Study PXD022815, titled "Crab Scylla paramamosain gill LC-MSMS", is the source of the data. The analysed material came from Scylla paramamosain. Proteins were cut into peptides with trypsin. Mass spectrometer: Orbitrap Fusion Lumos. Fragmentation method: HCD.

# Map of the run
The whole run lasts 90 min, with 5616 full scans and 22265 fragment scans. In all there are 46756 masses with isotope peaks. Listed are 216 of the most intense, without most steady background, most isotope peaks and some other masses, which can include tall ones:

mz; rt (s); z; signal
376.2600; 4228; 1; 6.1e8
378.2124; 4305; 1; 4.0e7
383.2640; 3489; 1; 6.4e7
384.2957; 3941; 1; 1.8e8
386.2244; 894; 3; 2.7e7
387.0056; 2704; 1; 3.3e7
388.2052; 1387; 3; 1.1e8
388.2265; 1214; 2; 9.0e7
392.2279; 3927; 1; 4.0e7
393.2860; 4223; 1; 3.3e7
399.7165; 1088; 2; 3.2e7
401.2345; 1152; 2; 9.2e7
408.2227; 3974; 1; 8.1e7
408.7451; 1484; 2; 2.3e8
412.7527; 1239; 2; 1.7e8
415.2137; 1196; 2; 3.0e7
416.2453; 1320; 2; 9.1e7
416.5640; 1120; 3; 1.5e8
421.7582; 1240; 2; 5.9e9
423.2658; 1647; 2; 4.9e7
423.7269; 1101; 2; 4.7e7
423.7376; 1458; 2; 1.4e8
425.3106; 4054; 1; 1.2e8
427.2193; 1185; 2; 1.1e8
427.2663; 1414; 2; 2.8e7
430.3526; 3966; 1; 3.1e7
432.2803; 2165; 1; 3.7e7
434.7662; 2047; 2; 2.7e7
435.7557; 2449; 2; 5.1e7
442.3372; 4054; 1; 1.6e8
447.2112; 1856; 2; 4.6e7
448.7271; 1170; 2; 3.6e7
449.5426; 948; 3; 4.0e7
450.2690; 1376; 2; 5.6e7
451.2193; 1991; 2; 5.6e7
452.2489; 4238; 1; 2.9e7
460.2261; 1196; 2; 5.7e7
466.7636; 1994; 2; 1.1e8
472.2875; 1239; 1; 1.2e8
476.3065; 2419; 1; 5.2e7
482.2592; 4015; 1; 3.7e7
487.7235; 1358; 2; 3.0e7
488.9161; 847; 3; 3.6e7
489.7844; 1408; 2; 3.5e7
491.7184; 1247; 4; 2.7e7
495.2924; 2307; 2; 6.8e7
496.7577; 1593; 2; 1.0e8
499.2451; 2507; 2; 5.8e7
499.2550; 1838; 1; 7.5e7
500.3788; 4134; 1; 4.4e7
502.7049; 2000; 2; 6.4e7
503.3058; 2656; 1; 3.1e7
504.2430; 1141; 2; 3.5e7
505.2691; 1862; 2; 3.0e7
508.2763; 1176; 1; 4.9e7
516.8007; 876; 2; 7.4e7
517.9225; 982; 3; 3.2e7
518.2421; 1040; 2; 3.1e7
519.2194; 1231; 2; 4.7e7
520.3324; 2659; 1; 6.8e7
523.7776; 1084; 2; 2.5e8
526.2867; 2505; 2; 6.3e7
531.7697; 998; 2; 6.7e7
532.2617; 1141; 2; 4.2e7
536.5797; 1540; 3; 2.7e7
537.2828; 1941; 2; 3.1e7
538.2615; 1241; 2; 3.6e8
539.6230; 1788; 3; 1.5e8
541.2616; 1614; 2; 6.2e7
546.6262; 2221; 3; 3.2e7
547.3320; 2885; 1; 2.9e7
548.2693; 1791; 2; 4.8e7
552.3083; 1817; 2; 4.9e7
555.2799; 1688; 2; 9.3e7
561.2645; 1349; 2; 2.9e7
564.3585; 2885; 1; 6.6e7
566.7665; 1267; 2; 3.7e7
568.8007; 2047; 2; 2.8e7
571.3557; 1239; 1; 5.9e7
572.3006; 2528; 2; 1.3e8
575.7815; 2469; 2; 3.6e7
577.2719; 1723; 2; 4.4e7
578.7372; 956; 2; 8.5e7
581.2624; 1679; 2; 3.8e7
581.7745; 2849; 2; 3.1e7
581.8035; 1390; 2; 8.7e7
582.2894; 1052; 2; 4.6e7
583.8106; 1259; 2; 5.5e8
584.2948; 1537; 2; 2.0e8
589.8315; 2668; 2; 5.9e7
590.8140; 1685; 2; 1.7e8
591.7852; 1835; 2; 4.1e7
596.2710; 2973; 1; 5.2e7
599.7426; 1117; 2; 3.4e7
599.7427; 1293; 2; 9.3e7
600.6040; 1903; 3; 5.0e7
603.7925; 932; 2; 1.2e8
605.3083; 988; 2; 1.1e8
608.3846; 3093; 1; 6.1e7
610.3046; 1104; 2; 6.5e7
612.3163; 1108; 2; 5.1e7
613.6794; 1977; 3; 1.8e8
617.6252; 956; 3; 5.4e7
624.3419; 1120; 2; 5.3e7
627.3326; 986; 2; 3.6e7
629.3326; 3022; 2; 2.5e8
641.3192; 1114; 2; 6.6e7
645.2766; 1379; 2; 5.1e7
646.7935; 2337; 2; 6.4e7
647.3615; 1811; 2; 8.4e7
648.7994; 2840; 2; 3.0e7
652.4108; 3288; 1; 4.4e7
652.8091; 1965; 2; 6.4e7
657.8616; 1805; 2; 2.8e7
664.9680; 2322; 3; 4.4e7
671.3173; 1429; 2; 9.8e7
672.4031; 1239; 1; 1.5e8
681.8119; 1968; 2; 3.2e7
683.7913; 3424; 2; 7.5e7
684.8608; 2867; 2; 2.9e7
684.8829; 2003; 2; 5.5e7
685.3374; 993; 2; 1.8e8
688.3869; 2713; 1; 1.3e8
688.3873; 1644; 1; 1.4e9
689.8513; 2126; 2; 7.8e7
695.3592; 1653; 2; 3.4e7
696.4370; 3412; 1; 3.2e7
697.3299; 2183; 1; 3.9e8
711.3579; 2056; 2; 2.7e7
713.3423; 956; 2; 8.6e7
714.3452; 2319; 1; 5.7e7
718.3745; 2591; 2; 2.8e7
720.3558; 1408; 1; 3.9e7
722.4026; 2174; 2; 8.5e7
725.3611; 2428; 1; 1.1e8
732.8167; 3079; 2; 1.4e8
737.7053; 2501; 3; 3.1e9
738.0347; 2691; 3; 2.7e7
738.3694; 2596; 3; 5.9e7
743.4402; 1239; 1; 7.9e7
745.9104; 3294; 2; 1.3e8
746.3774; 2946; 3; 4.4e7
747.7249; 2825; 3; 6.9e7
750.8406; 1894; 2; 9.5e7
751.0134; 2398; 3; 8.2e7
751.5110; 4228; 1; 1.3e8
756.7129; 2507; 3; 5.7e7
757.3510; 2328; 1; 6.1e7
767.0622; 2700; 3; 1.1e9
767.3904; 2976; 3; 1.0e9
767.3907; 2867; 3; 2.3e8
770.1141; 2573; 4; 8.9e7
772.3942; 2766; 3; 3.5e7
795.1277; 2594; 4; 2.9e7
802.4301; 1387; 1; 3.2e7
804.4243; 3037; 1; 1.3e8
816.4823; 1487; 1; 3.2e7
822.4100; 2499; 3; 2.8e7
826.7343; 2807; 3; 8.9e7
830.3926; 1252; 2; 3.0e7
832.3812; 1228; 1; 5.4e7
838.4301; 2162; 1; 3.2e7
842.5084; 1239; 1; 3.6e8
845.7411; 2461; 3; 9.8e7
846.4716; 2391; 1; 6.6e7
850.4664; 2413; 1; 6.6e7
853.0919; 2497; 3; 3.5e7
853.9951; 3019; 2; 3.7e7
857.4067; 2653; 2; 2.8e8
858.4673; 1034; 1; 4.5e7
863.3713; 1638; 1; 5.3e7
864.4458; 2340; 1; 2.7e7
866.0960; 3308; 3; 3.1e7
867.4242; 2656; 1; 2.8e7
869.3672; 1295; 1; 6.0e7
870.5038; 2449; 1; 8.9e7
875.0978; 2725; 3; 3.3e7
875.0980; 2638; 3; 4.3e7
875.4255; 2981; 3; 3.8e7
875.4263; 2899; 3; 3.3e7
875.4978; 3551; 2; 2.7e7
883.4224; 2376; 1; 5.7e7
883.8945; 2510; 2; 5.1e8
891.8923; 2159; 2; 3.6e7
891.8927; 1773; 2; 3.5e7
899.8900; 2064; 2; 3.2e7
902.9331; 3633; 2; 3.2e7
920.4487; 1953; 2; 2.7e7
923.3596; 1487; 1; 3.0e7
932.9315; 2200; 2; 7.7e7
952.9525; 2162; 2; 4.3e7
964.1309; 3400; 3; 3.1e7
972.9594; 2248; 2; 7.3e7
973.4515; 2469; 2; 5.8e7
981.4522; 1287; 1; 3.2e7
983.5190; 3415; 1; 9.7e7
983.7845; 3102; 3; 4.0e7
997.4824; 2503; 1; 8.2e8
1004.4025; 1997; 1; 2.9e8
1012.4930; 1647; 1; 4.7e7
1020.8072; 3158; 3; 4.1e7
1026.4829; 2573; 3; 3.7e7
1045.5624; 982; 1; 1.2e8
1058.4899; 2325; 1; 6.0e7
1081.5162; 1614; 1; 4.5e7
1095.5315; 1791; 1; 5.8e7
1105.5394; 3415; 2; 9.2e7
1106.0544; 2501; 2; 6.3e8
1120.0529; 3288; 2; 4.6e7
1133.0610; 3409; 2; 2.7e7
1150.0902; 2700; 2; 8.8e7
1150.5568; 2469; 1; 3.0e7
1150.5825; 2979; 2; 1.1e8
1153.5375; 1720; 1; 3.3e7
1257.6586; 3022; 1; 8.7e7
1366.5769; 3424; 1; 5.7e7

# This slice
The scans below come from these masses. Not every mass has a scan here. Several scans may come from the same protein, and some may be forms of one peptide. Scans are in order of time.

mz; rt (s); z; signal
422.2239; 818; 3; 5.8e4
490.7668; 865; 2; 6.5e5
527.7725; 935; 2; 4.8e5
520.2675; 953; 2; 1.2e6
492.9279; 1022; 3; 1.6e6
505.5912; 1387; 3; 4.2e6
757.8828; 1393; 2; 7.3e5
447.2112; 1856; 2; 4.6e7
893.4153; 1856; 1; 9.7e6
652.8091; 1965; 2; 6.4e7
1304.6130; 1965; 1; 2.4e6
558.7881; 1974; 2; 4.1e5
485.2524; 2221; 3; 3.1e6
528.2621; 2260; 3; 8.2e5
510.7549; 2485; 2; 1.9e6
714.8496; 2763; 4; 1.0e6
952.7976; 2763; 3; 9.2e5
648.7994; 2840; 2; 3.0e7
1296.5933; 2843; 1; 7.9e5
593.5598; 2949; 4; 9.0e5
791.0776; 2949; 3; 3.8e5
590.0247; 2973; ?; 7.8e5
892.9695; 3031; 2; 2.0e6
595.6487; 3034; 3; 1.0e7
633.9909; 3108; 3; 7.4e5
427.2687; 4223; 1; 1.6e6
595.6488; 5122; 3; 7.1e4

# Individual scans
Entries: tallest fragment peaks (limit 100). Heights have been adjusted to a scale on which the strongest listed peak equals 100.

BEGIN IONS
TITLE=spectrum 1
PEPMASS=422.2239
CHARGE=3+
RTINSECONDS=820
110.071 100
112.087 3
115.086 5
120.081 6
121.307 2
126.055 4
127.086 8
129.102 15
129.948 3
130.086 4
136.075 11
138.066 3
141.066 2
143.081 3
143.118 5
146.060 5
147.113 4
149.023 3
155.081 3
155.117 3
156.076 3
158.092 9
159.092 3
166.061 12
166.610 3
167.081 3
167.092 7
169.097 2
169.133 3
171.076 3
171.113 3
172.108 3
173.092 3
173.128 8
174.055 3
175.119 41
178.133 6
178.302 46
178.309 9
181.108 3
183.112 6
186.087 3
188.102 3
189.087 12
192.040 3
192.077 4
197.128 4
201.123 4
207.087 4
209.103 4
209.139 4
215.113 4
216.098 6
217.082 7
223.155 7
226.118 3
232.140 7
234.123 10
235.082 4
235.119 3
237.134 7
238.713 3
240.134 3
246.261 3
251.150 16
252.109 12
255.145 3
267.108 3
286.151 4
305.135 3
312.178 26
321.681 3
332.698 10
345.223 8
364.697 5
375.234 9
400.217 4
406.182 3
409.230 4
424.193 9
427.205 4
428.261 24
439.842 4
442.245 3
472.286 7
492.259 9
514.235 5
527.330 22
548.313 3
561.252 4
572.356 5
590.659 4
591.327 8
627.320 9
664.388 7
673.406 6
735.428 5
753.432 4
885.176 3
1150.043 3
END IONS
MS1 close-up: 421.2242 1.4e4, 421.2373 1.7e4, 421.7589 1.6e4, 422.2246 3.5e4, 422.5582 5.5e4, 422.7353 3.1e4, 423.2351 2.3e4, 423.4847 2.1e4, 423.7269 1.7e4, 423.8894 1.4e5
Peak identities:
175.119 → y1 +R
232.140 → y2 +G
345.223 → y3 +L
492.259 → y4 +M[Oxidation]
591.327 → y5 +V
364.697 → y6^2+ +H
400.217 → y7^2+ +A
251.150 → b2 +LH
158.092 → y1-17
215.113 → y2-17
428.261 → y4-64
527.330 → y5-64
664.388 → y6-64
332.698 → y6-64^2+
735.428 → y7-64
223.155 → a2
424.193 → int HNTA
110.071 → imm(H)
112.087 → imm(R-17)
Sequences that fit: {"LHNTAHVM[Oxidation]LGR": "confident, 99%"}

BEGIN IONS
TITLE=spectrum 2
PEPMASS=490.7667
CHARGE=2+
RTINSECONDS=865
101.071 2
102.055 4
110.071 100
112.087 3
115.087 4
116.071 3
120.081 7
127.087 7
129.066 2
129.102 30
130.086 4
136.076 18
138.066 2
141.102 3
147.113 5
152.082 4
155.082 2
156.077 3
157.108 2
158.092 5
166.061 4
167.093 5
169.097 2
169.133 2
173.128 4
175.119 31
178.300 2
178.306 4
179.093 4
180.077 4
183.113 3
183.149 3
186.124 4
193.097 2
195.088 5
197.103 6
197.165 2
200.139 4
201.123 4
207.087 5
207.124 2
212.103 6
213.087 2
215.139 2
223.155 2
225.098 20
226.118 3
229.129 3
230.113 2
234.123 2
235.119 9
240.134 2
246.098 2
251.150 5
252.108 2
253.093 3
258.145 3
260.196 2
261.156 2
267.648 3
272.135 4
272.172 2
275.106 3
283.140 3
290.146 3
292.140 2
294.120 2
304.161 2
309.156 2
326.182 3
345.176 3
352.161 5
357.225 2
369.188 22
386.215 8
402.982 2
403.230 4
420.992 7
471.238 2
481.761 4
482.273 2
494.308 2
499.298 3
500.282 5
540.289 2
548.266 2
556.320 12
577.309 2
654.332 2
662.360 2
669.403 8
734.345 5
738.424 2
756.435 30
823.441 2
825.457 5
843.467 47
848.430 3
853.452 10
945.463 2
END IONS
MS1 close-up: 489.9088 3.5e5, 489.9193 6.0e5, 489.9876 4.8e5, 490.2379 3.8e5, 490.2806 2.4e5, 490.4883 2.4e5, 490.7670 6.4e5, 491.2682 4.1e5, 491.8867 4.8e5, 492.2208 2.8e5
Peak identities:
175.119 → y1 +R
386.215 → y3 +PN
499.298 → y4 +L
556.320 → y5 +G
669.403 → y6 +L
756.435 → y7 +S
843.467 → y8 +S
225.098 → b2 +HS
157.108 → y1-18
158.092 → y1-17
272.135 → y2-17
369.188 → y3-17
482.273 → y4-17
738.424 → y7-18
825.457 → y8-18
207.087 → b2-18
294.120 → b3-18
577.309 → b6-18
197.103 → a2
481.761 → precursor-18^2+
173.128 → int SL-28
183.113 → int SL-18
201.123 → int SL
212.103 → int PN
240.134 → int SLG-18
258.145 → int SLG
345.176 → int SSLG
110.071 → imm(H)
112.087 → imm(R-17)
Sequences that fit: {"HSSLGLPNR": "confident, 99%"}

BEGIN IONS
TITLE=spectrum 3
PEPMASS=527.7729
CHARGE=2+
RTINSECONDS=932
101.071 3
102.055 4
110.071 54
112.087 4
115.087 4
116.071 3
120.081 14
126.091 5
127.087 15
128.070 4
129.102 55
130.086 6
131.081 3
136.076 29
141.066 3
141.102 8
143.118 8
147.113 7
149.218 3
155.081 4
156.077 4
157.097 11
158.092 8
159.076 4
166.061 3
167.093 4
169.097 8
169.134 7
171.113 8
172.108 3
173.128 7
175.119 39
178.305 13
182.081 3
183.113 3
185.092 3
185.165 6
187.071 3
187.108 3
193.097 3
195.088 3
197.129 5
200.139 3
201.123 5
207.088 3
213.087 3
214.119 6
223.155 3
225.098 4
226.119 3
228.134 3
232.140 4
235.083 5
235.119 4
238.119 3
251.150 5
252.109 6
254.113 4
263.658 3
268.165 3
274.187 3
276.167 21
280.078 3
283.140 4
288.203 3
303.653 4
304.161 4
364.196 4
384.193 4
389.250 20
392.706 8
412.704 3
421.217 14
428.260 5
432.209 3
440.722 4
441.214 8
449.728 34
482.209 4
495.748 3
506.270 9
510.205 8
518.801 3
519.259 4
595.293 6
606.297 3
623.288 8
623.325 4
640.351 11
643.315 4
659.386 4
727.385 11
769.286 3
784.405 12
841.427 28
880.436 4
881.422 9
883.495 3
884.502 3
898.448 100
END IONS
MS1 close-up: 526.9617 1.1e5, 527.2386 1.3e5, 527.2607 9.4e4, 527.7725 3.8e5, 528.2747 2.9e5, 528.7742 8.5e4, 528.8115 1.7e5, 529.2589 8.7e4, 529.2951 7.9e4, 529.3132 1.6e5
Peak identities:
175.119 → y1 +R
276.167 → y2 +T
389.250 → y3 +I
640.351 → y5 +NH
727.385 → y6 +S
364.196 → y6^2+
784.405 → y7 +G
392.706 → y7^2+
841.427 → y8 +G
421.217 → y8^2+
898.448 → y9 +G
449.728 → y9^2+
157.097 → b1 +[Carbamyl]-L
214.119 → b2 +G
440.722 → b9^2+
158.092 → y1-17
623.325 → y5-17
384.193 → y7-17^2+
412.704 → y8-17^2+
881.422 → y9-17
441.214 → y9-17^2+
129.102 → a1
519.259 → precursor-17^2+
223.155 → int HI-28
251.150 → int HI
252.109 → int NH
110.071 → imm(H)
112.087 → imm(R-17)
Sequences that fit: {"[Carbamyl]-LGGGSNHITR": "fairly confident, 90%"}

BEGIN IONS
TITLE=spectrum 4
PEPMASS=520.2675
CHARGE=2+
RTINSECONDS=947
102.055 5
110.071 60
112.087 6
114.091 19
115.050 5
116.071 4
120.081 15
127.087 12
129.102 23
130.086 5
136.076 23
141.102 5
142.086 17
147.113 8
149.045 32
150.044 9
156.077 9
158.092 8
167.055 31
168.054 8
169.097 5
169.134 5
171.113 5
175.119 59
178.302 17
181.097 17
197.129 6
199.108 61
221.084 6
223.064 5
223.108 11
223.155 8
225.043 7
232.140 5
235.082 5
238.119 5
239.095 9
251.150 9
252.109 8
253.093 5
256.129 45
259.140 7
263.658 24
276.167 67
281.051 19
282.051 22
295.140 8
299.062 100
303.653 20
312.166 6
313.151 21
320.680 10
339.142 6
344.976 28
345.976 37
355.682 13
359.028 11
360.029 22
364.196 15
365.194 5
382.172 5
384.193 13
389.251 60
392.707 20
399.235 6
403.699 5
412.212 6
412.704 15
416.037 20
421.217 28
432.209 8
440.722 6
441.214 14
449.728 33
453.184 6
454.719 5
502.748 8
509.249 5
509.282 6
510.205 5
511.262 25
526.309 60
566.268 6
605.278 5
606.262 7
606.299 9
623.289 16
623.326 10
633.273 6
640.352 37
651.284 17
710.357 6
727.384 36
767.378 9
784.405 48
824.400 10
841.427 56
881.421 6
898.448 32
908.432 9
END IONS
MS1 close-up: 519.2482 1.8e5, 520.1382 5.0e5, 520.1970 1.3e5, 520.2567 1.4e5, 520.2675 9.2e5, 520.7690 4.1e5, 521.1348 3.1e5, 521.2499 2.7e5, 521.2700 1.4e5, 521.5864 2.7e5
Against scan 3, this peptide measures about 15.01 Da lighter. The peaks in common include that scan's y6, y6^2+, y7, y7^2+, y8, y8^2+, y9 and y9^2+. Shifted by that mass: that scan's b1 to 142.086, b2 to 199.108.
Peak identities:
175.119 → y1 +R
276.167 → y2 +T
389.251 → y3 +I
526.309 → y4 +H
640.352 → y5 +N
320.680 → y5^2+
727.384 → y6 +S
364.196 → y6^2+
784.405 → y7 +G
392.707 → y7^2+
841.427 → y8 +G
421.217 → y8^2+
898.448 → y9 +G
449.728 → y9^2+
142.086 → b1 +[Formyl]-L
199.108 → b2 +G
256.129 → b3 +G
313.151 → b4 +G
651.284 → b7 +SNH
158.092 → y1-17
259.140 → y2-17
509.282 → y4-17
623.326 → y5-17
312.166 → y5-17^2+
710.357 → y6-17
355.682 → y6-17^2+
767.378 → y7-17
384.193 → y7-17^2+
824.400 → y8-17
412.212 → y8-18^2+
412.704 → y8-17^2+
881.421 → y9-17
440.722 → y9-18^2+
441.214 → y9-17^2+
181.097 → b2-18
238.119 → b3-18
295.140 → b4-18
382.172 → b5-18
633.273 → b7-18
114.091 → a1
171.113 → a2
623.289 → a7
511.262 → precursor-18^2+
115.050 → int GG
223.155 → int HI-28
251.150 → int HI
252.109 → int NH
339.142 → int SNH
365.194 → int NHI
110.071 → imm(H)
112.087 → imm(R-17)
Sequences that fit: {"[Formyl]-LGGGSNHITR": "fairly confident, 90%"}

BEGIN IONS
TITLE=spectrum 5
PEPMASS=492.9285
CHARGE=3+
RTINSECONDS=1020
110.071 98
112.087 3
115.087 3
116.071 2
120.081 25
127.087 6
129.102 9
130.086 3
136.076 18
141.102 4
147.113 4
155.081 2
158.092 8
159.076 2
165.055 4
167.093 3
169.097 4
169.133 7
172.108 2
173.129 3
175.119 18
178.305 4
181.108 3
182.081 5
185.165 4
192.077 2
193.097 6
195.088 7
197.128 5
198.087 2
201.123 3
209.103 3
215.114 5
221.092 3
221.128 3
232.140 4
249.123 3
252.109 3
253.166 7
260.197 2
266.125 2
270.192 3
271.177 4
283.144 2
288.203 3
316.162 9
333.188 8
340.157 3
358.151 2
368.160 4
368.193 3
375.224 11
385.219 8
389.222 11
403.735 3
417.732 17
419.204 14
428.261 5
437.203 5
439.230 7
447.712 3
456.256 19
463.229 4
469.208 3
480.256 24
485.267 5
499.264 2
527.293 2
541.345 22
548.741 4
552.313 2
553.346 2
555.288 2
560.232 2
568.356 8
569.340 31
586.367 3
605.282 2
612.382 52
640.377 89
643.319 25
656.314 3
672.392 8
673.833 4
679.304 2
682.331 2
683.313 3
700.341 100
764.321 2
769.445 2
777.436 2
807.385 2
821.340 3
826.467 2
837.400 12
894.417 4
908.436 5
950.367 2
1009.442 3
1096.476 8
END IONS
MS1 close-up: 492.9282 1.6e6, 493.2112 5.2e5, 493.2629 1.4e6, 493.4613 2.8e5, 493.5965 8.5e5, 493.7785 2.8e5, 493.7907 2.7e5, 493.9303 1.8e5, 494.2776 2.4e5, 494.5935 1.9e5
Peak identities:
175.119 → y1 +R
232.140 → y2 +G
333.188 → y3 +T
480.256 → y4 +F
643.319 → y5 +Y
700.341 → y6 +G
837.400 → y7 +H
419.204 → y7^2+
908.436 → y8 +A
270.192 → b2 +IR
385.219 → b3 +D
456.256 → b4 +A
569.340 → b5 +I
640.377 → b6 +A
777.436 → b7 +H
389.222 → b7^2+
417.732 → b8^2+ +G
499.264 → b9^2+ +Y
158.092 → y1-17
215.114 → y2-17
316.162 → y3-17
463.229 → y4-17
682.331 → y6-18
683.313 → y6-17
673.833 → y12-17^2+
253.166 → b2-17
127.087 → b2-17^2+
368.193 → b3-17
439.230 → b4-17
552.313 → b5-17
428.261 → a4
541.345 → a5
612.382 → a6
159.076 → int TG
167.093 → int HG-28
181.108 → int AH-28
193.097 → int GY-28
195.088 → int HG
209.103 → int AH
221.092 → int GY
221.128 → int FT-28
249.123 → int FT
266.125 → int AHG
358.151 → int HGY
368.160 → int GYF
469.208 → int GYFT
110.071 → imm(H)
112.087 → imm(R-17)
120.081 → imm(F)
136.076 → imm(Y)
Sequences that fit: {"IRDAIAHGYFTGR": "confident, 99%"}

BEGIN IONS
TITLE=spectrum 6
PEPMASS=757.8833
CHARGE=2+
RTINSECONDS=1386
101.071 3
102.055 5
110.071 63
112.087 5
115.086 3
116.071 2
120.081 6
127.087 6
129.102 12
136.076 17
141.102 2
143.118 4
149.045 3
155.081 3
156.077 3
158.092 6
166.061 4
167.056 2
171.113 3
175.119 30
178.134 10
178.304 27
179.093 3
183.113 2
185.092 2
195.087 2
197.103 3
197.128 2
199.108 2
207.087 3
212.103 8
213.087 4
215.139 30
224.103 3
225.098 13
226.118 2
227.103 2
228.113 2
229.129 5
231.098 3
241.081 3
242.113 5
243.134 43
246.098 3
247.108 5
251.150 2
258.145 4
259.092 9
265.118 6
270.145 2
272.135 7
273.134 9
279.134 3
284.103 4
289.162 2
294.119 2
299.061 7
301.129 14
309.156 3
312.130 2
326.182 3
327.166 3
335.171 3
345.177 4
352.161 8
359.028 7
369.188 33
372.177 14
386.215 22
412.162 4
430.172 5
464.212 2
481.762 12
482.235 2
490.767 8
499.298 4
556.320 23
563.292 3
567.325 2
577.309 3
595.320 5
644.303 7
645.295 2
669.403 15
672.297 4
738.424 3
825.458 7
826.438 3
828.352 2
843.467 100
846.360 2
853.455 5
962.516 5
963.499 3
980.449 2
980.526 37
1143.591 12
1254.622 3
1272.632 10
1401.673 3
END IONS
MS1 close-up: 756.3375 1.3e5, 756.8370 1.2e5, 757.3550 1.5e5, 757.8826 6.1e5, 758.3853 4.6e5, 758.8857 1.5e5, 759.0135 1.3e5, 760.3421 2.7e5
Compared with scan 2, the neutral mass is about 534.23 Da heavier. Recurring here: that scan's y1, y3, y4, y5, y6 and y8.
Peak identities:
175.119 → y1 +R
289.162 → y2 +N
386.215 → y3 +P
499.298 → y4 +L
556.320 → y5 +G
669.403 → y6 +L
843.467 → y8 +SS
980.526 → y9 +H
490.767 → y9^2+
1143.591 → y10 +Y
1272.632 → y11 +E
1401.673 → y12 +E
243.134 → b2 +LE
372.177 → b3 +E
672.297 → b5 +YH
846.360 → b7 +SS
158.092 → y1-17
272.135 → y2-17
369.188 → y3-17
738.424 → y7-18
825.458 → y8-18
826.438 → y8-17
962.516 → y9-18
963.499 → y9-17
481.762 → y9-18^2+
563.292 → y10-18^2+
1254.622 → y11-18
828.352 → b7-18
215.139 → a2
644.303 → a5
143.118 → int LG-28
171.113 → int LG
197.103 → int HS-28
207.087 → int HS-18
212.103 → int PN
225.098 → int HS
231.098 → int EE-28
241.081 → int EE-18
258.145 → int SLG
259.092 → int EE
273.134 → int YH-28
294.119 → int HSS-18
301.129 → int YH
312.130 → int HSS
345.177 → int SSLG
412.162 → int EYH-18
430.172 → int EYH
102.055 → imm(E)
110.071 → imm(H)
112.087 → imm(R-17)
136.076 → imm(Y)
Sequences that fit: {"LEEYHSSLGLPNR": "confident, 99%"}

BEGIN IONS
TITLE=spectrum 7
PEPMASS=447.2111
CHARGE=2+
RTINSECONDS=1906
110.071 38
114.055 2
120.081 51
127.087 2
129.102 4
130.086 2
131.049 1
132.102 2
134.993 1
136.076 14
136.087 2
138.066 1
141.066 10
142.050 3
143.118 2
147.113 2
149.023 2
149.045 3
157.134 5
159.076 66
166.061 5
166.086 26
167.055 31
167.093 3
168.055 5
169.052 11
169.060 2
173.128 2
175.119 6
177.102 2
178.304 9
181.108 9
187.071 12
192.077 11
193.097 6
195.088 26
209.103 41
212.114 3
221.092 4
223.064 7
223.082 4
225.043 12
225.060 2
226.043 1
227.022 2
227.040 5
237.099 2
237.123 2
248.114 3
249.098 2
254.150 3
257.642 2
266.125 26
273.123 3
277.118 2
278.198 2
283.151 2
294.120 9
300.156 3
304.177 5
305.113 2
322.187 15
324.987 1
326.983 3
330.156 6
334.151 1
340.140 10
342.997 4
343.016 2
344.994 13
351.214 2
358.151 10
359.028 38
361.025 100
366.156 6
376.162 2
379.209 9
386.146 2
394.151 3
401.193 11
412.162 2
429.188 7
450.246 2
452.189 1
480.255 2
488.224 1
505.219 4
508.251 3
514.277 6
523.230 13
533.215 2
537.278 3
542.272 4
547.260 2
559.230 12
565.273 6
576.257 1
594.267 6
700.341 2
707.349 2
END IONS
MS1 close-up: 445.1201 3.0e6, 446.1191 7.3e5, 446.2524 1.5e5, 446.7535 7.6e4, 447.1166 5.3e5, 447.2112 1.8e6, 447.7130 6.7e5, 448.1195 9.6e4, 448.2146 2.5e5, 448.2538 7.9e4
Peak identities:
166.086 → y1 +F
523.230 → y4 +HGY
594.267 → y5 +A
707.349 → y6 +I
187.071 → b2 +DA
300.156 → b3 +I
508.251 → b5 +AH
565.273 → b6 +G
505.219 → y4-18
169.060 → b2-18
547.260 → b6-18
159.076 → a2
480.255 → a5
537.278 → a6
266.125 → int AHG
322.187 → int IAH
358.151 → int HGY
379.209 → int IAHG
429.188 → int AHGY
110.071 → imm(H)
120.081 → imm(F)
136.076 → imm(Y)
Sequences that fit: {"DAIAHGYF": "fairly confident, 85%"}

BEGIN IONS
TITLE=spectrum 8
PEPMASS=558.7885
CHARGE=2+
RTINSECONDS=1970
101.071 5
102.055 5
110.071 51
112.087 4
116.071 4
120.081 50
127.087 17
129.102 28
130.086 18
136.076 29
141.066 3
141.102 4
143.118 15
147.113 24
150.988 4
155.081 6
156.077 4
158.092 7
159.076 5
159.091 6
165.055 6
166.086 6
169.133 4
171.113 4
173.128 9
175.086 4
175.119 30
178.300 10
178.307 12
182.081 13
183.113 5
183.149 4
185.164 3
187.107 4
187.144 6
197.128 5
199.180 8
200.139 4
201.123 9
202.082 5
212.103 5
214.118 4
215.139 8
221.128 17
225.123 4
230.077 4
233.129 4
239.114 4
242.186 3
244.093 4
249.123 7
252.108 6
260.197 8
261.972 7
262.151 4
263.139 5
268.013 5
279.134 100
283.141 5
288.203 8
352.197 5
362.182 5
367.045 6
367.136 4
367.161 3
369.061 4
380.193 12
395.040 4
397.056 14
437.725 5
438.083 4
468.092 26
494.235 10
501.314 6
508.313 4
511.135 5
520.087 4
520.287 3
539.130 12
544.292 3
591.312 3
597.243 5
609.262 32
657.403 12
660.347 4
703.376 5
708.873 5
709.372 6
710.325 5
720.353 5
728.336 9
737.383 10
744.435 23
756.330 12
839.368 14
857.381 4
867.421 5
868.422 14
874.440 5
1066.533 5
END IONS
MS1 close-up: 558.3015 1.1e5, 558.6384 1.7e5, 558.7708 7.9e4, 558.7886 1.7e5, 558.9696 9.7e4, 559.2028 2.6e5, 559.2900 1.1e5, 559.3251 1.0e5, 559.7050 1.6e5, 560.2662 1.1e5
Peak identities:
147.113 → y1 +K
260.197 → y2 +L
508.313 → y4 +FT
737.383 → y6 +ND
874.440 → y7 +H
437.725 → y7^2+
380.193 → b3 +[Formyl]-LTH
494.235 → b4 +N
609.262 → b5 +D
756.330 → b6 +F
857.381 → b7 +T
129.102 → y1-18
130.086 → y1-17
242.186 → y2-18
720.353 → y6-17
225.123 → b2-18
362.182 → b3-18
839.368 → b7-18
215.139 → a2
352.197 → a3
728.336 → a6
367.136 → int HND
110.071 → imm(H)
120.081 → imm(F)
Sequences that fit: {"[Formyl]-LTHNDFTLK": "fairly confident, 85%"}

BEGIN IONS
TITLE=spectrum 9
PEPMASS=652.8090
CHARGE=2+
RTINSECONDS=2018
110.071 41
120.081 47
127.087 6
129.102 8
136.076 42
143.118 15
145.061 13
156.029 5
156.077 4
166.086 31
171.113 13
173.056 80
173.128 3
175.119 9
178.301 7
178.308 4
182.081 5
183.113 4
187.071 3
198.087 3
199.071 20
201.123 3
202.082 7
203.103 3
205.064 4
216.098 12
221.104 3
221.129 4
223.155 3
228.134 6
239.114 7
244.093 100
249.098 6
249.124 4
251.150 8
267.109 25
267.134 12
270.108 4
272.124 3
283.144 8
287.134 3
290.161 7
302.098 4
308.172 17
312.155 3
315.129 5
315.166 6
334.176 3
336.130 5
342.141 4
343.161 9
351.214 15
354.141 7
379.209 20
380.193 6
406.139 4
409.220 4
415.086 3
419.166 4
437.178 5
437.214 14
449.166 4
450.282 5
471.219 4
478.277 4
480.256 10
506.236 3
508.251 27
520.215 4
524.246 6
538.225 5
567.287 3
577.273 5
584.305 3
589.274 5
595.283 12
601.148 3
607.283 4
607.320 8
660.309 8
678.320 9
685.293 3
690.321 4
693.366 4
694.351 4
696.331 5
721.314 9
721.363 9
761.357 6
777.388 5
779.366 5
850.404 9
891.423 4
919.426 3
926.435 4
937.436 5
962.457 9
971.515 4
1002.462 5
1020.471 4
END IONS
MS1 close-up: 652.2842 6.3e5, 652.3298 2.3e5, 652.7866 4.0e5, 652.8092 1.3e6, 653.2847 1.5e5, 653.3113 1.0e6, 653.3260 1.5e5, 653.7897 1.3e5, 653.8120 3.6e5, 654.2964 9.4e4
Peak identities:
166.086 → y1 +F
267.134 → y2 +T
721.314 → y6
891.423 → y8 +GL
962.457 → y9 +A
173.056 → b2 +DG
244.093 → b3 +A
343.161 → b4 +V
471.219 → b6 +AG
584.305 → b7 +L
721.363 → b8 +H
850.404 → b9 +E
937.436 → b10 +S
249.124 → y2-18
919.426 → b10-18
1020.471 → b11-18
145.061 → a2
216.098 → a3
315.166 → a4
693.366 → a8
143.118 → int AV-28
171.113 → int AV
203.103 → int TT
223.155 → int LH-28
228.134 → int GAV
239.114 → int HE-28
249.098 → int HE-18
251.150 → int LH
267.109 → int HE
308.172 → int GLH
336.130 → int HES-18
354.141 → int HES
379.209 → int AGLH
380.193 → int LHE
437.214 → int GLHE
110.071 → imm(H)
120.081 → imm(F)
Sequences that fit: {"DGAVAGLHESTTF": "confident, 99%"}

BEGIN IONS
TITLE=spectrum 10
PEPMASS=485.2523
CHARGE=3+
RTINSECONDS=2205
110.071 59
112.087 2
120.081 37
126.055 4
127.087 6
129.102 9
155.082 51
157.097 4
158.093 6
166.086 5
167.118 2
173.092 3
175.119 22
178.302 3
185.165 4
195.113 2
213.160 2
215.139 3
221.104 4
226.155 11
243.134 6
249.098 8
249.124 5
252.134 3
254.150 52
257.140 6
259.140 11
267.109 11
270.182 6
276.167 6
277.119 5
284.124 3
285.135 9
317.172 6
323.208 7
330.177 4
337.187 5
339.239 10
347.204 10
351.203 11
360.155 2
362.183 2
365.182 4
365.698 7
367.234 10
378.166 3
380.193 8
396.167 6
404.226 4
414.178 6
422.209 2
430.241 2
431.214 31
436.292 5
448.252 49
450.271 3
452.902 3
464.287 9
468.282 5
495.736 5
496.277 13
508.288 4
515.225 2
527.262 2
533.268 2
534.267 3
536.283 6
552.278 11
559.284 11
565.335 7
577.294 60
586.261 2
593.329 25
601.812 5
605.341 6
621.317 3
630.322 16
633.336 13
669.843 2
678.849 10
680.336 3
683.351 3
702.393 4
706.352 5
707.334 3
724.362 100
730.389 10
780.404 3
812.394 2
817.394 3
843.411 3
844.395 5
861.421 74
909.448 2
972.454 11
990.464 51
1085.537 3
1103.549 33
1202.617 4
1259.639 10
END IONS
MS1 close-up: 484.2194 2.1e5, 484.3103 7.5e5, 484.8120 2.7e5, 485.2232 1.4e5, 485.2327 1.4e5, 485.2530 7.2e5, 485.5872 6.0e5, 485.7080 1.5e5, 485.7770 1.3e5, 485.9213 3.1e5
Peak identities:
175.119 → y1 +R
276.167 → y2 +T
347.204 → y3 +A
448.252 → y4 +T
577.294 → y5 +E
724.362 → y6 +F
861.421 → y7 +H
431.214 → y7^2+
990.464 → y8 +E
495.736 → y8^2+
1103.549 → y9 +L
552.278 → y9^2+
1202.617 → y10 +V
601.812 → y10^2+
1259.639 → y11 +G
630.322 → y11^2+
678.849 → y12^2+ +P
452.902 → y12^3+
195.113 → b2 +PP
252.134 → b3 +G
351.203 → b4 +V
464.287 → b5 +L
593.329 → b6 +E
730.389 → b7 +H
365.698 → b7^2+
158.093 → y1-17
259.140 → y2-17
330.177 → y3-17
430.241 → y4-18
559.284 → y5-18
706.352 → y6-18
707.334 → y6-17
843.411 → y7-18
844.395 → y7-17
422.209 → y7-18^2+
972.454 → y8-18
1085.537 → y9-18
621.317 → y11-18^2+
669.843 → y12-18^2+
167.118 → a2
323.208 → a4
436.292 → a5
565.335 → a6
702.393 → a7
127.087 → int PG-28
129.102 → int GV-28
155.082 → int PG
157.097 → int GV
173.092 → int TA
185.165 → int VL-28
213.160 → int VL
215.139 → int LE-28
243.134 → int LE
249.098 → int EH-18
249.124 → int FE-28
254.150 → int PGV
257.140 → int HF-28
267.109 → int EH
270.182 → int GVL
277.119 → int FE
285.135 → int HF
360.155 → int FET-18
362.183 → int LEH-18
367.234 → int PGVL
378.166 → int FET
380.193 → int LEH
396.167 → int EHF-18
414.178 → int EHF
496.277 → int PGVLE
515.225 → int HFET
527.262 → int LEHF
633.336 → int PGVLEH
110.071 → imm(H)
112.087 → imm(R-17)
120.081 → imm(F)
Sequences that fit: {"PPGVLEHFETATR": "confident, 99%"}

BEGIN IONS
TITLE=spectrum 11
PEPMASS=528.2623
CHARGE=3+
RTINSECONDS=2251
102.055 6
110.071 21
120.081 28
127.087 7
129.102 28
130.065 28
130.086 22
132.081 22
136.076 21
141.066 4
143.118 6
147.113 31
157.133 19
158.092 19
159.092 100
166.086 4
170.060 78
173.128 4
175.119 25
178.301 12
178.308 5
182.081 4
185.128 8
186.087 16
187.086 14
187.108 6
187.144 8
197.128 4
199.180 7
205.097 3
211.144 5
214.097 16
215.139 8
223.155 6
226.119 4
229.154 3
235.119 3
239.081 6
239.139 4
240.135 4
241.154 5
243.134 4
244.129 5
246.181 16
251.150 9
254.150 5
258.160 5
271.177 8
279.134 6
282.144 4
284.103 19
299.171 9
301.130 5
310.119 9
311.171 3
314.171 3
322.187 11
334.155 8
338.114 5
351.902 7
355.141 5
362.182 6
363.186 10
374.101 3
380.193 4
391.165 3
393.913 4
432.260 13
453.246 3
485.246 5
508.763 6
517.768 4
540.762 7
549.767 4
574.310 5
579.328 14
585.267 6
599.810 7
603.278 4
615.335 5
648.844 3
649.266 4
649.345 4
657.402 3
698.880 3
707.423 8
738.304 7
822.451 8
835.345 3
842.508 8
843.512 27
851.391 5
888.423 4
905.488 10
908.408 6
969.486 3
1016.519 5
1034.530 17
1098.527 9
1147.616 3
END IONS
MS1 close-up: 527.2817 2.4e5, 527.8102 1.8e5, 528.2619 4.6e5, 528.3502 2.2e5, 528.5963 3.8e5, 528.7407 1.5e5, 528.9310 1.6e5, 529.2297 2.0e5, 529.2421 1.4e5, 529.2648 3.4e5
Peak identities:
147.113 → y1 +K
246.181 → y2 +V
432.260 → y3 +W
579.328 → y4 +F
707.423 → y5 +K
822.451 → y6 +D
969.486 → y7 +M[Oxidation]
1098.527 → y8 +E
549.767 → y8^2+
301.130 → b2 +WN
485.246 → b4 +AI
129.102 → y1-18
130.086 → y1-17
229.154 → y2-17
905.488 → y7-64
1034.530 → y8-64
517.768 → y8-64^2+
540.762 → y8-18^2+
1147.616 → y9-64
284.103 → b2-17
355.141 → b3-17
299.171 → int NAI
314.171 → int AIE
391.165 → int M[Oxidation]DK
102.055 → imm(E)
120.081 → imm(F)
159.092 → imm(W)
Sequences that fit: {"WNAIEM[Oxidation]DKFWVK": "confident, 99%"}

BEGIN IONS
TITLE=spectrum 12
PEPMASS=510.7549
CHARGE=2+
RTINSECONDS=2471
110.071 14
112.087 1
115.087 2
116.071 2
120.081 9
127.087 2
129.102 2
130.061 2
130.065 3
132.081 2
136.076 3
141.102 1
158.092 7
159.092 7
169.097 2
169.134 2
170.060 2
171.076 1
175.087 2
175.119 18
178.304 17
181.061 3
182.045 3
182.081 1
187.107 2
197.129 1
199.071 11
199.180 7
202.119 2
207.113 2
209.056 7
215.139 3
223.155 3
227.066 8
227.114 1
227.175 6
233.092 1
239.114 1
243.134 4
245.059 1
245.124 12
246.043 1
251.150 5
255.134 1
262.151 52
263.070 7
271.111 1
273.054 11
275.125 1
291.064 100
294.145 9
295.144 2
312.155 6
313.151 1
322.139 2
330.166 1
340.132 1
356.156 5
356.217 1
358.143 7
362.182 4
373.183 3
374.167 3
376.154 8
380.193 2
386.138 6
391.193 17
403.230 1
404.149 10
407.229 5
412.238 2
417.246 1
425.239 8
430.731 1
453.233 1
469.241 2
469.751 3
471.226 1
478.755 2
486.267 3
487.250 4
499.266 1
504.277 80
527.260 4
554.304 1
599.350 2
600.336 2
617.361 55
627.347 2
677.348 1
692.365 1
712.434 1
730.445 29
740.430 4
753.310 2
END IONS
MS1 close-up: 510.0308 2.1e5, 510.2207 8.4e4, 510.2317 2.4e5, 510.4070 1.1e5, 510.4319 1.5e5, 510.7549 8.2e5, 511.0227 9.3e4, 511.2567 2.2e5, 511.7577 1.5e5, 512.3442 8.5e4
Peak identities:
175.119 → y1 +R
262.151 → y2 +S
391.193 → y3 +E
504.277 → y4 +L
617.361 → y5 +I
730.445 → y6 +L
291.064 → b2 +[Formyl]-DM[Oxidation]
404.149 → b3 +L
158.092 → y1-17
245.124 → y2-17
373.183 → y3-18
374.167 → y3-17
486.267 → y4-18
487.250 → y4-17
599.350 → y5-18
600.336 → y5-17
712.434 → y6-18
430.731 → y7-17^2+
227.066 → b2-64
273.054 → b2-18
386.138 → b3-18
453.233 → b4-64
263.070 → a2
376.154 → a3
478.755 → precursor-64^2+
199.180 → int LI-28
215.139 → int LE-28
227.175 → int LI
243.134 → int LE
312.155 → int LES-18
330.166 → int LES
356.217 → int ILE
112.087 → imm(R-17)
Sequences that fit: {"[Formyl]-DM[Oxidation]LILESR": "fairly confident, 90%"}

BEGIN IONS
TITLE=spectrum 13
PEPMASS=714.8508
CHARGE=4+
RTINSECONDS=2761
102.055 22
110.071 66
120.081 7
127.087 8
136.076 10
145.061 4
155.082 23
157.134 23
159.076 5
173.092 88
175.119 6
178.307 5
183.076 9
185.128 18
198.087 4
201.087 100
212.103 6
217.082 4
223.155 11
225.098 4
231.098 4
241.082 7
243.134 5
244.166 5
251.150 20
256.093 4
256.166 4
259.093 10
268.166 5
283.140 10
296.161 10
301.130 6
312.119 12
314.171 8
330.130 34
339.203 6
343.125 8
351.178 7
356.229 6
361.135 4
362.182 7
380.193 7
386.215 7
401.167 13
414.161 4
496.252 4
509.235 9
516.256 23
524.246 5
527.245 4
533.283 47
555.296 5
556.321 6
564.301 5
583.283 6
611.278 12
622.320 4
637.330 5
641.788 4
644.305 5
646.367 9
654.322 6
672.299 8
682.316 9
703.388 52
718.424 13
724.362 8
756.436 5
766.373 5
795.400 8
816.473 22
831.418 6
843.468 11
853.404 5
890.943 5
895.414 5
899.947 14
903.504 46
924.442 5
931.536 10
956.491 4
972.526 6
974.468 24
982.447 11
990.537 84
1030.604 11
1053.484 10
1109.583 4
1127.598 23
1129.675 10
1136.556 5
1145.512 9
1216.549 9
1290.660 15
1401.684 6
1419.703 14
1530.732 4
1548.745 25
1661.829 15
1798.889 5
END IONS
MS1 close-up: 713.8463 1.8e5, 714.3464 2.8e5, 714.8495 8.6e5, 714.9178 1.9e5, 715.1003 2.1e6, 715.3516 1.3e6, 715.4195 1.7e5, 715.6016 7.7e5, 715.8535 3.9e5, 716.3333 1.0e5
Peak identities:
533.283 → y4
646.367 → y5 +L
703.388 → y6 +G
816.473 → y7 +L
903.504 → y8 +S
990.537 → y9 +S
1127.598 → y10 +H
564.301 → y10^2+
1290.660 → y11 +Y
1419.703 → y12 +E
1548.745 → y13 +E
1661.829 → y14 +L
831.418 → y14^2+
1798.889 → y15 +H
899.947 → y15^2+
956.491 → y16^2+ +L
1136.556 → y20^2+
201.087 → b2 +AE
330.130 → b3 +E
401.167 → b4 +A
516.256 → y4-17
972.526 → y9-18
1109.583 → y10-18
555.296 → y10-18^2+
1401.684 → y12-18
1530.732 → y13-18
890.943 → y15-18^2+
183.076 → b2-18
312.119 → b3-18
173.092 → a2
145.061 → int SG
157.134 → int AL-28
159.076 → int AS
185.128 → int AL
212.103 → int PN
217.082 → int SE
223.155 → int LH-28
225.098 → int HS
231.098 → int EE-28
241.082 → int EE-18
243.134 → int EL
251.150 → int LH
256.166 → int ALA
259.093 → int EE
268.166 → int GLP
296.161 → int EAL-18
301.130 → int YH
314.171 → int EAL
361.135 → int SGSE
362.182 → int ELH-18
380.193 → int ELH
509.235 → int HLEE
102.055 → imm(E)
110.071 → imm(H)
120.081 → imm(F)
136.076 → imm(Y)
Sequences that fit: {"AEEALASGSELHLEEYHSSLGLPNRF": "confident, 99%"}

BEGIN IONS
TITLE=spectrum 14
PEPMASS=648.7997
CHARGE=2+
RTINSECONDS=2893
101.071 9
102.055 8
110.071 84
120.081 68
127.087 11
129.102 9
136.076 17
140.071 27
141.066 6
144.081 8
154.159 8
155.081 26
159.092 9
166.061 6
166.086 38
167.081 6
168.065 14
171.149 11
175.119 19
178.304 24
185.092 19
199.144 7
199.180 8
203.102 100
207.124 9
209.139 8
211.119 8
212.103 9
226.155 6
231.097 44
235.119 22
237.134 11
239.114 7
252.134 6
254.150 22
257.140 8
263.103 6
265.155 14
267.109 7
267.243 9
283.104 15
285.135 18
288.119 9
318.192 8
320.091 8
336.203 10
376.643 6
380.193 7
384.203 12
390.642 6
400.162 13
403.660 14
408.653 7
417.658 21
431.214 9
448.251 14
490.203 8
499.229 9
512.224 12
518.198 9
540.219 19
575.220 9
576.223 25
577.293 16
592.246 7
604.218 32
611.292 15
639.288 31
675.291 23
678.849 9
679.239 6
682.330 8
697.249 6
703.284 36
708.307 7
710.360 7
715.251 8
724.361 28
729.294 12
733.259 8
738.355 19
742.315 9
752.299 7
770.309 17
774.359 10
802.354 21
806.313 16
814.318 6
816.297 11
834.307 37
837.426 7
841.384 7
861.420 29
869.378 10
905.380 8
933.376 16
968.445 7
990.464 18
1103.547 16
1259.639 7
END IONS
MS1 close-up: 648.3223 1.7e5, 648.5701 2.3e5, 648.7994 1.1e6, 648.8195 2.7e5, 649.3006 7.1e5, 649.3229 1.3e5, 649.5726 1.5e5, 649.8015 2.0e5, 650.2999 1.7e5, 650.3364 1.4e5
Peak identities:
166.086 → y1 +F
265.155 → y2 +V
231.097 → b2 +TE
288.119 → b3 +G
697.249 → b6 +M[Oxidation]DF
834.307 → b7 +H
417.658 → b7^2+
933.376 → b8 +V
679.239 → b6-18
770.309 → b7-64
816.297 → b7-18
408.653 → b7-18^2+
869.378 → b8-64
968.445 → b9-64
203.102 → a2
806.313 → a7
905.380 → a8
320.091 → int GM[Oxidation]D
336.203 → int HVV
384.203 → int FHV
400.162 → int DFH
499.229 → int DFHV
102.055 → imm(E)
110.071 → imm(H)
120.081 → imm(F)
Sequences that fit: {"TEGM[Oxidation]DFHVVVF": "confident, 99%"}

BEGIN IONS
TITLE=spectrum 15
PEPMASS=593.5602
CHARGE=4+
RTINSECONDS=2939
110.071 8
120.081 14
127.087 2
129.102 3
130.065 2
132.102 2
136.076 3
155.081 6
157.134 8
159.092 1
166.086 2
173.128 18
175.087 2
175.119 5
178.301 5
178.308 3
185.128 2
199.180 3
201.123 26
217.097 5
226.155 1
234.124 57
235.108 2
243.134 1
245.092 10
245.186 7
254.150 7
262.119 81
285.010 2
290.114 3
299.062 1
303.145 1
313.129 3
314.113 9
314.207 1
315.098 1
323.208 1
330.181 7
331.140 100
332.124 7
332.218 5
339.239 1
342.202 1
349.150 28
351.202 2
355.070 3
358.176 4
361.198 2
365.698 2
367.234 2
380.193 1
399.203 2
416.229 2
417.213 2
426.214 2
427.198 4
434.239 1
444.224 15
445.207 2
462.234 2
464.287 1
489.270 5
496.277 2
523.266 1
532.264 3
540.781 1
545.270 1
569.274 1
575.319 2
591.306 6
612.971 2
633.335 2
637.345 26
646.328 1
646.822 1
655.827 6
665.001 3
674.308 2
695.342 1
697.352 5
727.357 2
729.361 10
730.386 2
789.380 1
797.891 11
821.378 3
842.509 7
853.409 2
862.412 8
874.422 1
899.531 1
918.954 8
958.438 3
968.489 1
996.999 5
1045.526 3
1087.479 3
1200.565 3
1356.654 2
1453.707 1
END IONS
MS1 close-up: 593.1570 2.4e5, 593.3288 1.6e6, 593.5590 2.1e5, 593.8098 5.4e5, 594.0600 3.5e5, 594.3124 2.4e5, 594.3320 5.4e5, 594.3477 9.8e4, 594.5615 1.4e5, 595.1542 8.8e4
Peak identities:
175.119 → y1 +R
637.345 → y5
540.781 → y9^2+
591.306 → y10^2+ +T
655.827 → y11^2+ +E
729.361 → y12^2+ +F
797.891 → y13^2+ +H
532.264 → y13^3+
862.412 → y14^2+ +E
918.954 → y15^2+ +L
612.971 → y15^3+
968.489 → y16^2+ +V
996.999 → y17^2+ +G
665.001 → y17^3+
1045.526 → y18^2+ +P
697.352 → y18^3+
185.128 → b2 +AL
523.266 → y4-17
646.822 → y11-18^2+
789.380 → y13-17^2+
853.409 → y14-18^2+
157.134 → a2
254.150 → int PGV
342.202 → int VLE
351.202 → int PPGV
367.234 → int PGVL
380.193 → int LEH
464.287 → int PPGVL
496.277 → int PGVLE
633.335 → int PGVLEH
110.071 → imm(H)
120.081 → imm(F)
Sequences that fit: {"ALPPGVLEHFETATRDPAFFR": "confident, 99%"}

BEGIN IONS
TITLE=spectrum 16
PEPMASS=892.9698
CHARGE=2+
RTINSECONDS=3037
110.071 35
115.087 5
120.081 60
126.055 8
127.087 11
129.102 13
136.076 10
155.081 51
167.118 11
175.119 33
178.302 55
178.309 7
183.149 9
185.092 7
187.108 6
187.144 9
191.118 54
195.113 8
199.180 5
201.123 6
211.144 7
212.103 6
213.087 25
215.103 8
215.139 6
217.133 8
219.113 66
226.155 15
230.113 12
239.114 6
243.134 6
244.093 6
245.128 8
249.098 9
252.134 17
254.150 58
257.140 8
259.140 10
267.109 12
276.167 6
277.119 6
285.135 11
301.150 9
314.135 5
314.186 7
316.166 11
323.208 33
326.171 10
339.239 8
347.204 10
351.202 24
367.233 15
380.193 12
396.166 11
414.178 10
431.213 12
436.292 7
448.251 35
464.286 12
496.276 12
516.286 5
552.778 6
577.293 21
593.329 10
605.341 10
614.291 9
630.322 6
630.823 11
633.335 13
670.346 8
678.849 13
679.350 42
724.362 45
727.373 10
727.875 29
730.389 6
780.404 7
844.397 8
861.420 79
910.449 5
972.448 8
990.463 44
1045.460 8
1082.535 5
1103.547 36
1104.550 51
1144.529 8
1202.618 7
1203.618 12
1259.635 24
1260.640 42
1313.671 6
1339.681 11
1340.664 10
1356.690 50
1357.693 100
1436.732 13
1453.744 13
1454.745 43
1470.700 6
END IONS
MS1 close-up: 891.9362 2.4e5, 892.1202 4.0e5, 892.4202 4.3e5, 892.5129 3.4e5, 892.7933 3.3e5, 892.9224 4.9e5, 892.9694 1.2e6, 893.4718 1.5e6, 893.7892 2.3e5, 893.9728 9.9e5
Against scan 10, the neutral mass is about 331.19 Da heavier. Shared peaks include scan 10's y6, y7, y8, y9, y10, y11, y11^2+ and y12^2+.
Peak identities:
175.119 → y1 +R
276.167 → y2 +T
347.204 → y3 +A
448.251 → y4 +T
577.293 → y5 +E
724.362 → y6 +F
861.420 → y7 +H
990.463 → y8 +E
1103.547 → y9 +L
1202.618 → y10 +V
1259.635 → y11 +G
630.322 → y11^2+
1356.690 → y12 +P
678.849 → y12^2+
1453.744 → y13 +P
727.373 → y13^2+
219.113 → b2 +FA
259.140 → y2-17
844.397 → y7-17
972.448 → y8-18
314.186 → b3-18
191.118 → a2
252.134 → int PPG
254.150 → int PGV
351.202 → int PPGV
367.233 → int PGVL
380.193 → int LEH
396.166 → int EHF-18
414.178 → int EHF
464.286 → int PPGVL
496.276 → int PGVLE
593.329 → int PPGVLE
633.335 → int PGVLEH
110.071 → imm(H)
120.081 → imm(F)
Sequences that fit: {"FALPPGVLEHFETATR": "confident, 99%"}

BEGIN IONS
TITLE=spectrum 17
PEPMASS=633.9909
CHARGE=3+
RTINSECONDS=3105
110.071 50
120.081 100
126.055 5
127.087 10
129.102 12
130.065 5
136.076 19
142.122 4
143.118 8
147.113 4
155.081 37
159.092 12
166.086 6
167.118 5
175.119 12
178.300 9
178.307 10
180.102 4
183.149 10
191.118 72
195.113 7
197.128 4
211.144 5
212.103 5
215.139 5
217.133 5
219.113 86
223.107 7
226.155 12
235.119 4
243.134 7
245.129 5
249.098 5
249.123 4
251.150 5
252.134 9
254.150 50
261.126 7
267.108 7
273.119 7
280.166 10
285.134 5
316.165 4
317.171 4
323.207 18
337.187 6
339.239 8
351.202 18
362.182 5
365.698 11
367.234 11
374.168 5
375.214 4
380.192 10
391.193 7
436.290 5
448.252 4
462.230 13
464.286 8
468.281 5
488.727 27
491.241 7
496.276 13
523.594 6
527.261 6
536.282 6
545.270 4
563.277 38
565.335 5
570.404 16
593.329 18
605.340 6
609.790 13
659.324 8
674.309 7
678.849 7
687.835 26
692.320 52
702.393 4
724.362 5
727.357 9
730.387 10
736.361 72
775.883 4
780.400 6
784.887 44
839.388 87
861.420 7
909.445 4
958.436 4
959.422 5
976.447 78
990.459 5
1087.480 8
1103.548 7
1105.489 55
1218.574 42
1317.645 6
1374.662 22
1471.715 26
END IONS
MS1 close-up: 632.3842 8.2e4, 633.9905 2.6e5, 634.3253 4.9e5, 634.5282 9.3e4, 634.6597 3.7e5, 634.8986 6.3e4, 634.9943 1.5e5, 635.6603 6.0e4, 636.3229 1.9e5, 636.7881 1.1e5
Relative to scan 16, this peptide measures about 115.03 Da heavier. The peaks in common include scan 16's b2. Moved by the same mass: scan 16's y2 to 391.193 (y3 here), y3 to 462.230 (y4 here), y4 to 563.277 (y5 here), y5 to 692.320 (y6 here), y6 to 839.388 (y7 here).
Peak identities:
391.193 → y3 +TRD
462.230 → y4 +A
563.277 → y5 +T
692.320 → y6 +E
839.388 → y7 +F
976.447 → y8 +H
488.727 → y8^2+
1105.489 → y9 +E
1218.574 → y10 +L
609.790 → y10^2+
1317.645 → y11 +V
659.324 → y11^2+
1374.662 → y12 +G
687.835 → y12^2+
1471.715 → y13 +P
736.361 → y13^2+
784.887 → y14^2+ +P
523.594 → y14^3+
219.113 → b2 +FA
273.119 → y2-17
374.168 → y3-17
223.107 → y4-17^2+
545.270 → y5-18
674.309 → y6-18
958.436 → y8-18
959.422 → y8-17
1087.480 → y9-18
727.357 → y13-18^2+
775.883 → y14-18^2+
191.118 → a2
127.087 → int PG-28
155.081 → int PG
167.118 → int PP-28
183.149 → int LP-28
195.113 → int PP
211.144 → int LP
215.139 → int LE-28
243.134 → int LE
249.098 → int EH-18
252.134 → int PPG
254.150 → int PGV
267.108 → int EH
285.134 → int HF
351.202 → int PPGV
362.182 → int LEH-18
367.234 → int PGVL
380.192 → int LEH
464.286 → int PPGVL
496.276 → int PGVLE
527.261 → int LEHF
593.329 → int PPGVLE
110.071 → imm(H)
120.081 → imm(F)
Sequences that fit: {"FALPPGVLEHFETATRD": "confident, 99%"}

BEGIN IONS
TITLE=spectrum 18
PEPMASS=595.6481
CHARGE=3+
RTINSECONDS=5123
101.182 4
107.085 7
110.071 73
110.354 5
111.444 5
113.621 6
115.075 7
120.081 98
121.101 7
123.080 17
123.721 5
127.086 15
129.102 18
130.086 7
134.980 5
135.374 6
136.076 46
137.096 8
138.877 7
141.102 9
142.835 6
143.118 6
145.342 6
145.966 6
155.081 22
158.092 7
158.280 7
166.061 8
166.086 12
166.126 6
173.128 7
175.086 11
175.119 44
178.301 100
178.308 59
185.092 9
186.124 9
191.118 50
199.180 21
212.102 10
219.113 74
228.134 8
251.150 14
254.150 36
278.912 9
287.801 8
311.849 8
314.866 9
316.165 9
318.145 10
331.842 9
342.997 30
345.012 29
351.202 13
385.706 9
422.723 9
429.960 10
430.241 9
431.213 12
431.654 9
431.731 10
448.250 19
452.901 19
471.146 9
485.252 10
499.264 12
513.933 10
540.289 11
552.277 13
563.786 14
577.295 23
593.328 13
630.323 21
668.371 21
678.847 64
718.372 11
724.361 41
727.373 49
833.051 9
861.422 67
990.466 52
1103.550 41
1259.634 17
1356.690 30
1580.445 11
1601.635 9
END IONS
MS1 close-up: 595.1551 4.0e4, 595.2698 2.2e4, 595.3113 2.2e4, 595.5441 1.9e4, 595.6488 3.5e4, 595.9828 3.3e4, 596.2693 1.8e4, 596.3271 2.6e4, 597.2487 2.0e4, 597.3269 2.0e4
The same neutral mass as scan 16, at another charge, but 35 min later. Shared peaks include that scan's y7, y8, y9, y11, y11^2+, y12, y12^2+ and y13^2+.
Peak identities:
175.119 → y1 +R
448.250 → y4 +TAT
577.295 → y5 +E
724.361 → y6 +F
861.422 → y7 +H
431.213 → y7^2+
990.466 → y8 +E
1103.550 → y9 +L
552.277 → y9^2+
1259.634 → y11 +GV
630.323 → y11^2+
1356.690 → y12 +P
678.847 → y12^2+
727.373 → y13^2+ +P
485.252 → y13^3+
219.113 → b2 +FA
158.092 → y1-17
430.241 → y4-18
718.372 → y13-18^2+
191.118 → a2
127.086 → int PG-28
155.081 → int PG
254.150 → int PGV
351.202 → int PPGV
593.328 → int PPGVLE
110.071 → imm(H)
120.081 → imm(F)
Sequences that fit: {"FALPPGVLEHFETATR": "confident, 99%"}

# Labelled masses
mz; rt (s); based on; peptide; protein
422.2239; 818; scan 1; LHNTAHVM[Oxidation]LGR; Hemocyanin subunit 1 (A0A0U1ZVT9)
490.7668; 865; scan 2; HSSLGLPNR; Hemocyanin subunit 1 (A0A0U1ZVT9)
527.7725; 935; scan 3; [Carbamyl]-LGGGSNHITR; Hemocyanin subunit 1 (A0A0U1ZVT9)
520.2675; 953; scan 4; [Formyl]-LGGGSNHITR; Hemocyanin subunit 1 (A0A0U1ZVT9)
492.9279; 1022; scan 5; IRDAIAHGYFTGR; Hemocyanin subunit 1 (A0A0U1ZVT9)
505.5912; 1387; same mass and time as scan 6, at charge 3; LEEYHSSLGLPNR; Hemocyanin subunit 1 (A0A0U1ZVT9)
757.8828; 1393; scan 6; LEEYHSSLGLPNR; Hemocyanin subunit 1 (A0A0U1ZVT9)
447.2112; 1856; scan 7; DAIAHGYF; Hemocyanin subunit 1 (A0A0U1ZVT9)
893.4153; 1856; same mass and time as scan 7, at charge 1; DAIAHGYF; Hemocyanin subunit 1 (A0A0U1ZVT9)
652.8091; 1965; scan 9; DGAVAGLHESTTF; Hemocyanin subunit 1 (A0A0U1ZVT9)
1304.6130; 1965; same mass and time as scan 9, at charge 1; DGAVAGLHESTTF; Hemocyanin subunit 1 (A0A0U1ZVT9)
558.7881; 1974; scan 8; [Formyl]-LTHNDFTLK; Hemocyanin subunit 1 (A0A0U1ZVT9)
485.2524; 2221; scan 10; PPGVLEHFETATR; Hemocyanin subunit 1 (A0A0U1ZVT9)
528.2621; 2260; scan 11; WNAIEM[Oxidation]DKFWVK; Hemocyanin subunit 1 (A0A0U1ZVT9)
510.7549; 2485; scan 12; [Formyl]-DM[Oxidation]LILESR; Hemocyanin subunit 1 (A0A0U1ZVT9)
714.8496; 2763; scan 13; AEEALASGSELHLEEYHSSLGLPNRF; Hemocyanin subunit 1 (A0A0U1ZVT9)
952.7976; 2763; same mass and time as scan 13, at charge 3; AEEALASGSELHLEEYHSSLGLPNRF; Hemocyanin subunit 1 (A0A0U1ZVT9)
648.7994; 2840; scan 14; TEGM[Oxidation]DFHVVVF; Hemocyanin subunit 1 (A0A0U1ZVT9)
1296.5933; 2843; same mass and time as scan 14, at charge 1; TEGM[Oxidation]DFHVVVF; Hemocyanin subunit 1 (A0A0U1ZVT9)
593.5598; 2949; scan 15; ALPPGVLEHFETATRDPAFFR; Hemocyanin subunit 1 (A0A0U1ZVT9)
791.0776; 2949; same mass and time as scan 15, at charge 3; ALPPGVLEHFETATRDPAFFR; Hemocyanin subunit 1 (A0A0U1ZVT9)
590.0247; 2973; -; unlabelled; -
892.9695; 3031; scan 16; FALPPGVLEHFETATR; Hemocyanin subunit 1 (A0A0U1ZVT9)
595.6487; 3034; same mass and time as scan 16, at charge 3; FALPPGVLEHFETATR; Hemocyanin subunit 1 (A0A0U1ZVT9)
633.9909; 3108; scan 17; FALPPGVLEHFETATRD; Hemocyanin subunit 1 (A0A0U1ZVT9)
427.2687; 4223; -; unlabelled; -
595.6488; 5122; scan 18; FALPPGVLEHFETATR; Hemocyanin subunit 1 (A0A0U1ZVT9)

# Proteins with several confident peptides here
- Scans 1, 2, 3, 4, 5, 6, 7, 8, 9, 10, 11, 12, 13, 14, 15, 16, 17 and 18: 16 peptides of Hemocyanin subunit 1 (A0A0U1ZVT9). These scans cover residues 311-331, 366-376, 384-405, 478-486, 523-544, 566-591, 598-608 and 615-627 of its 676 residues.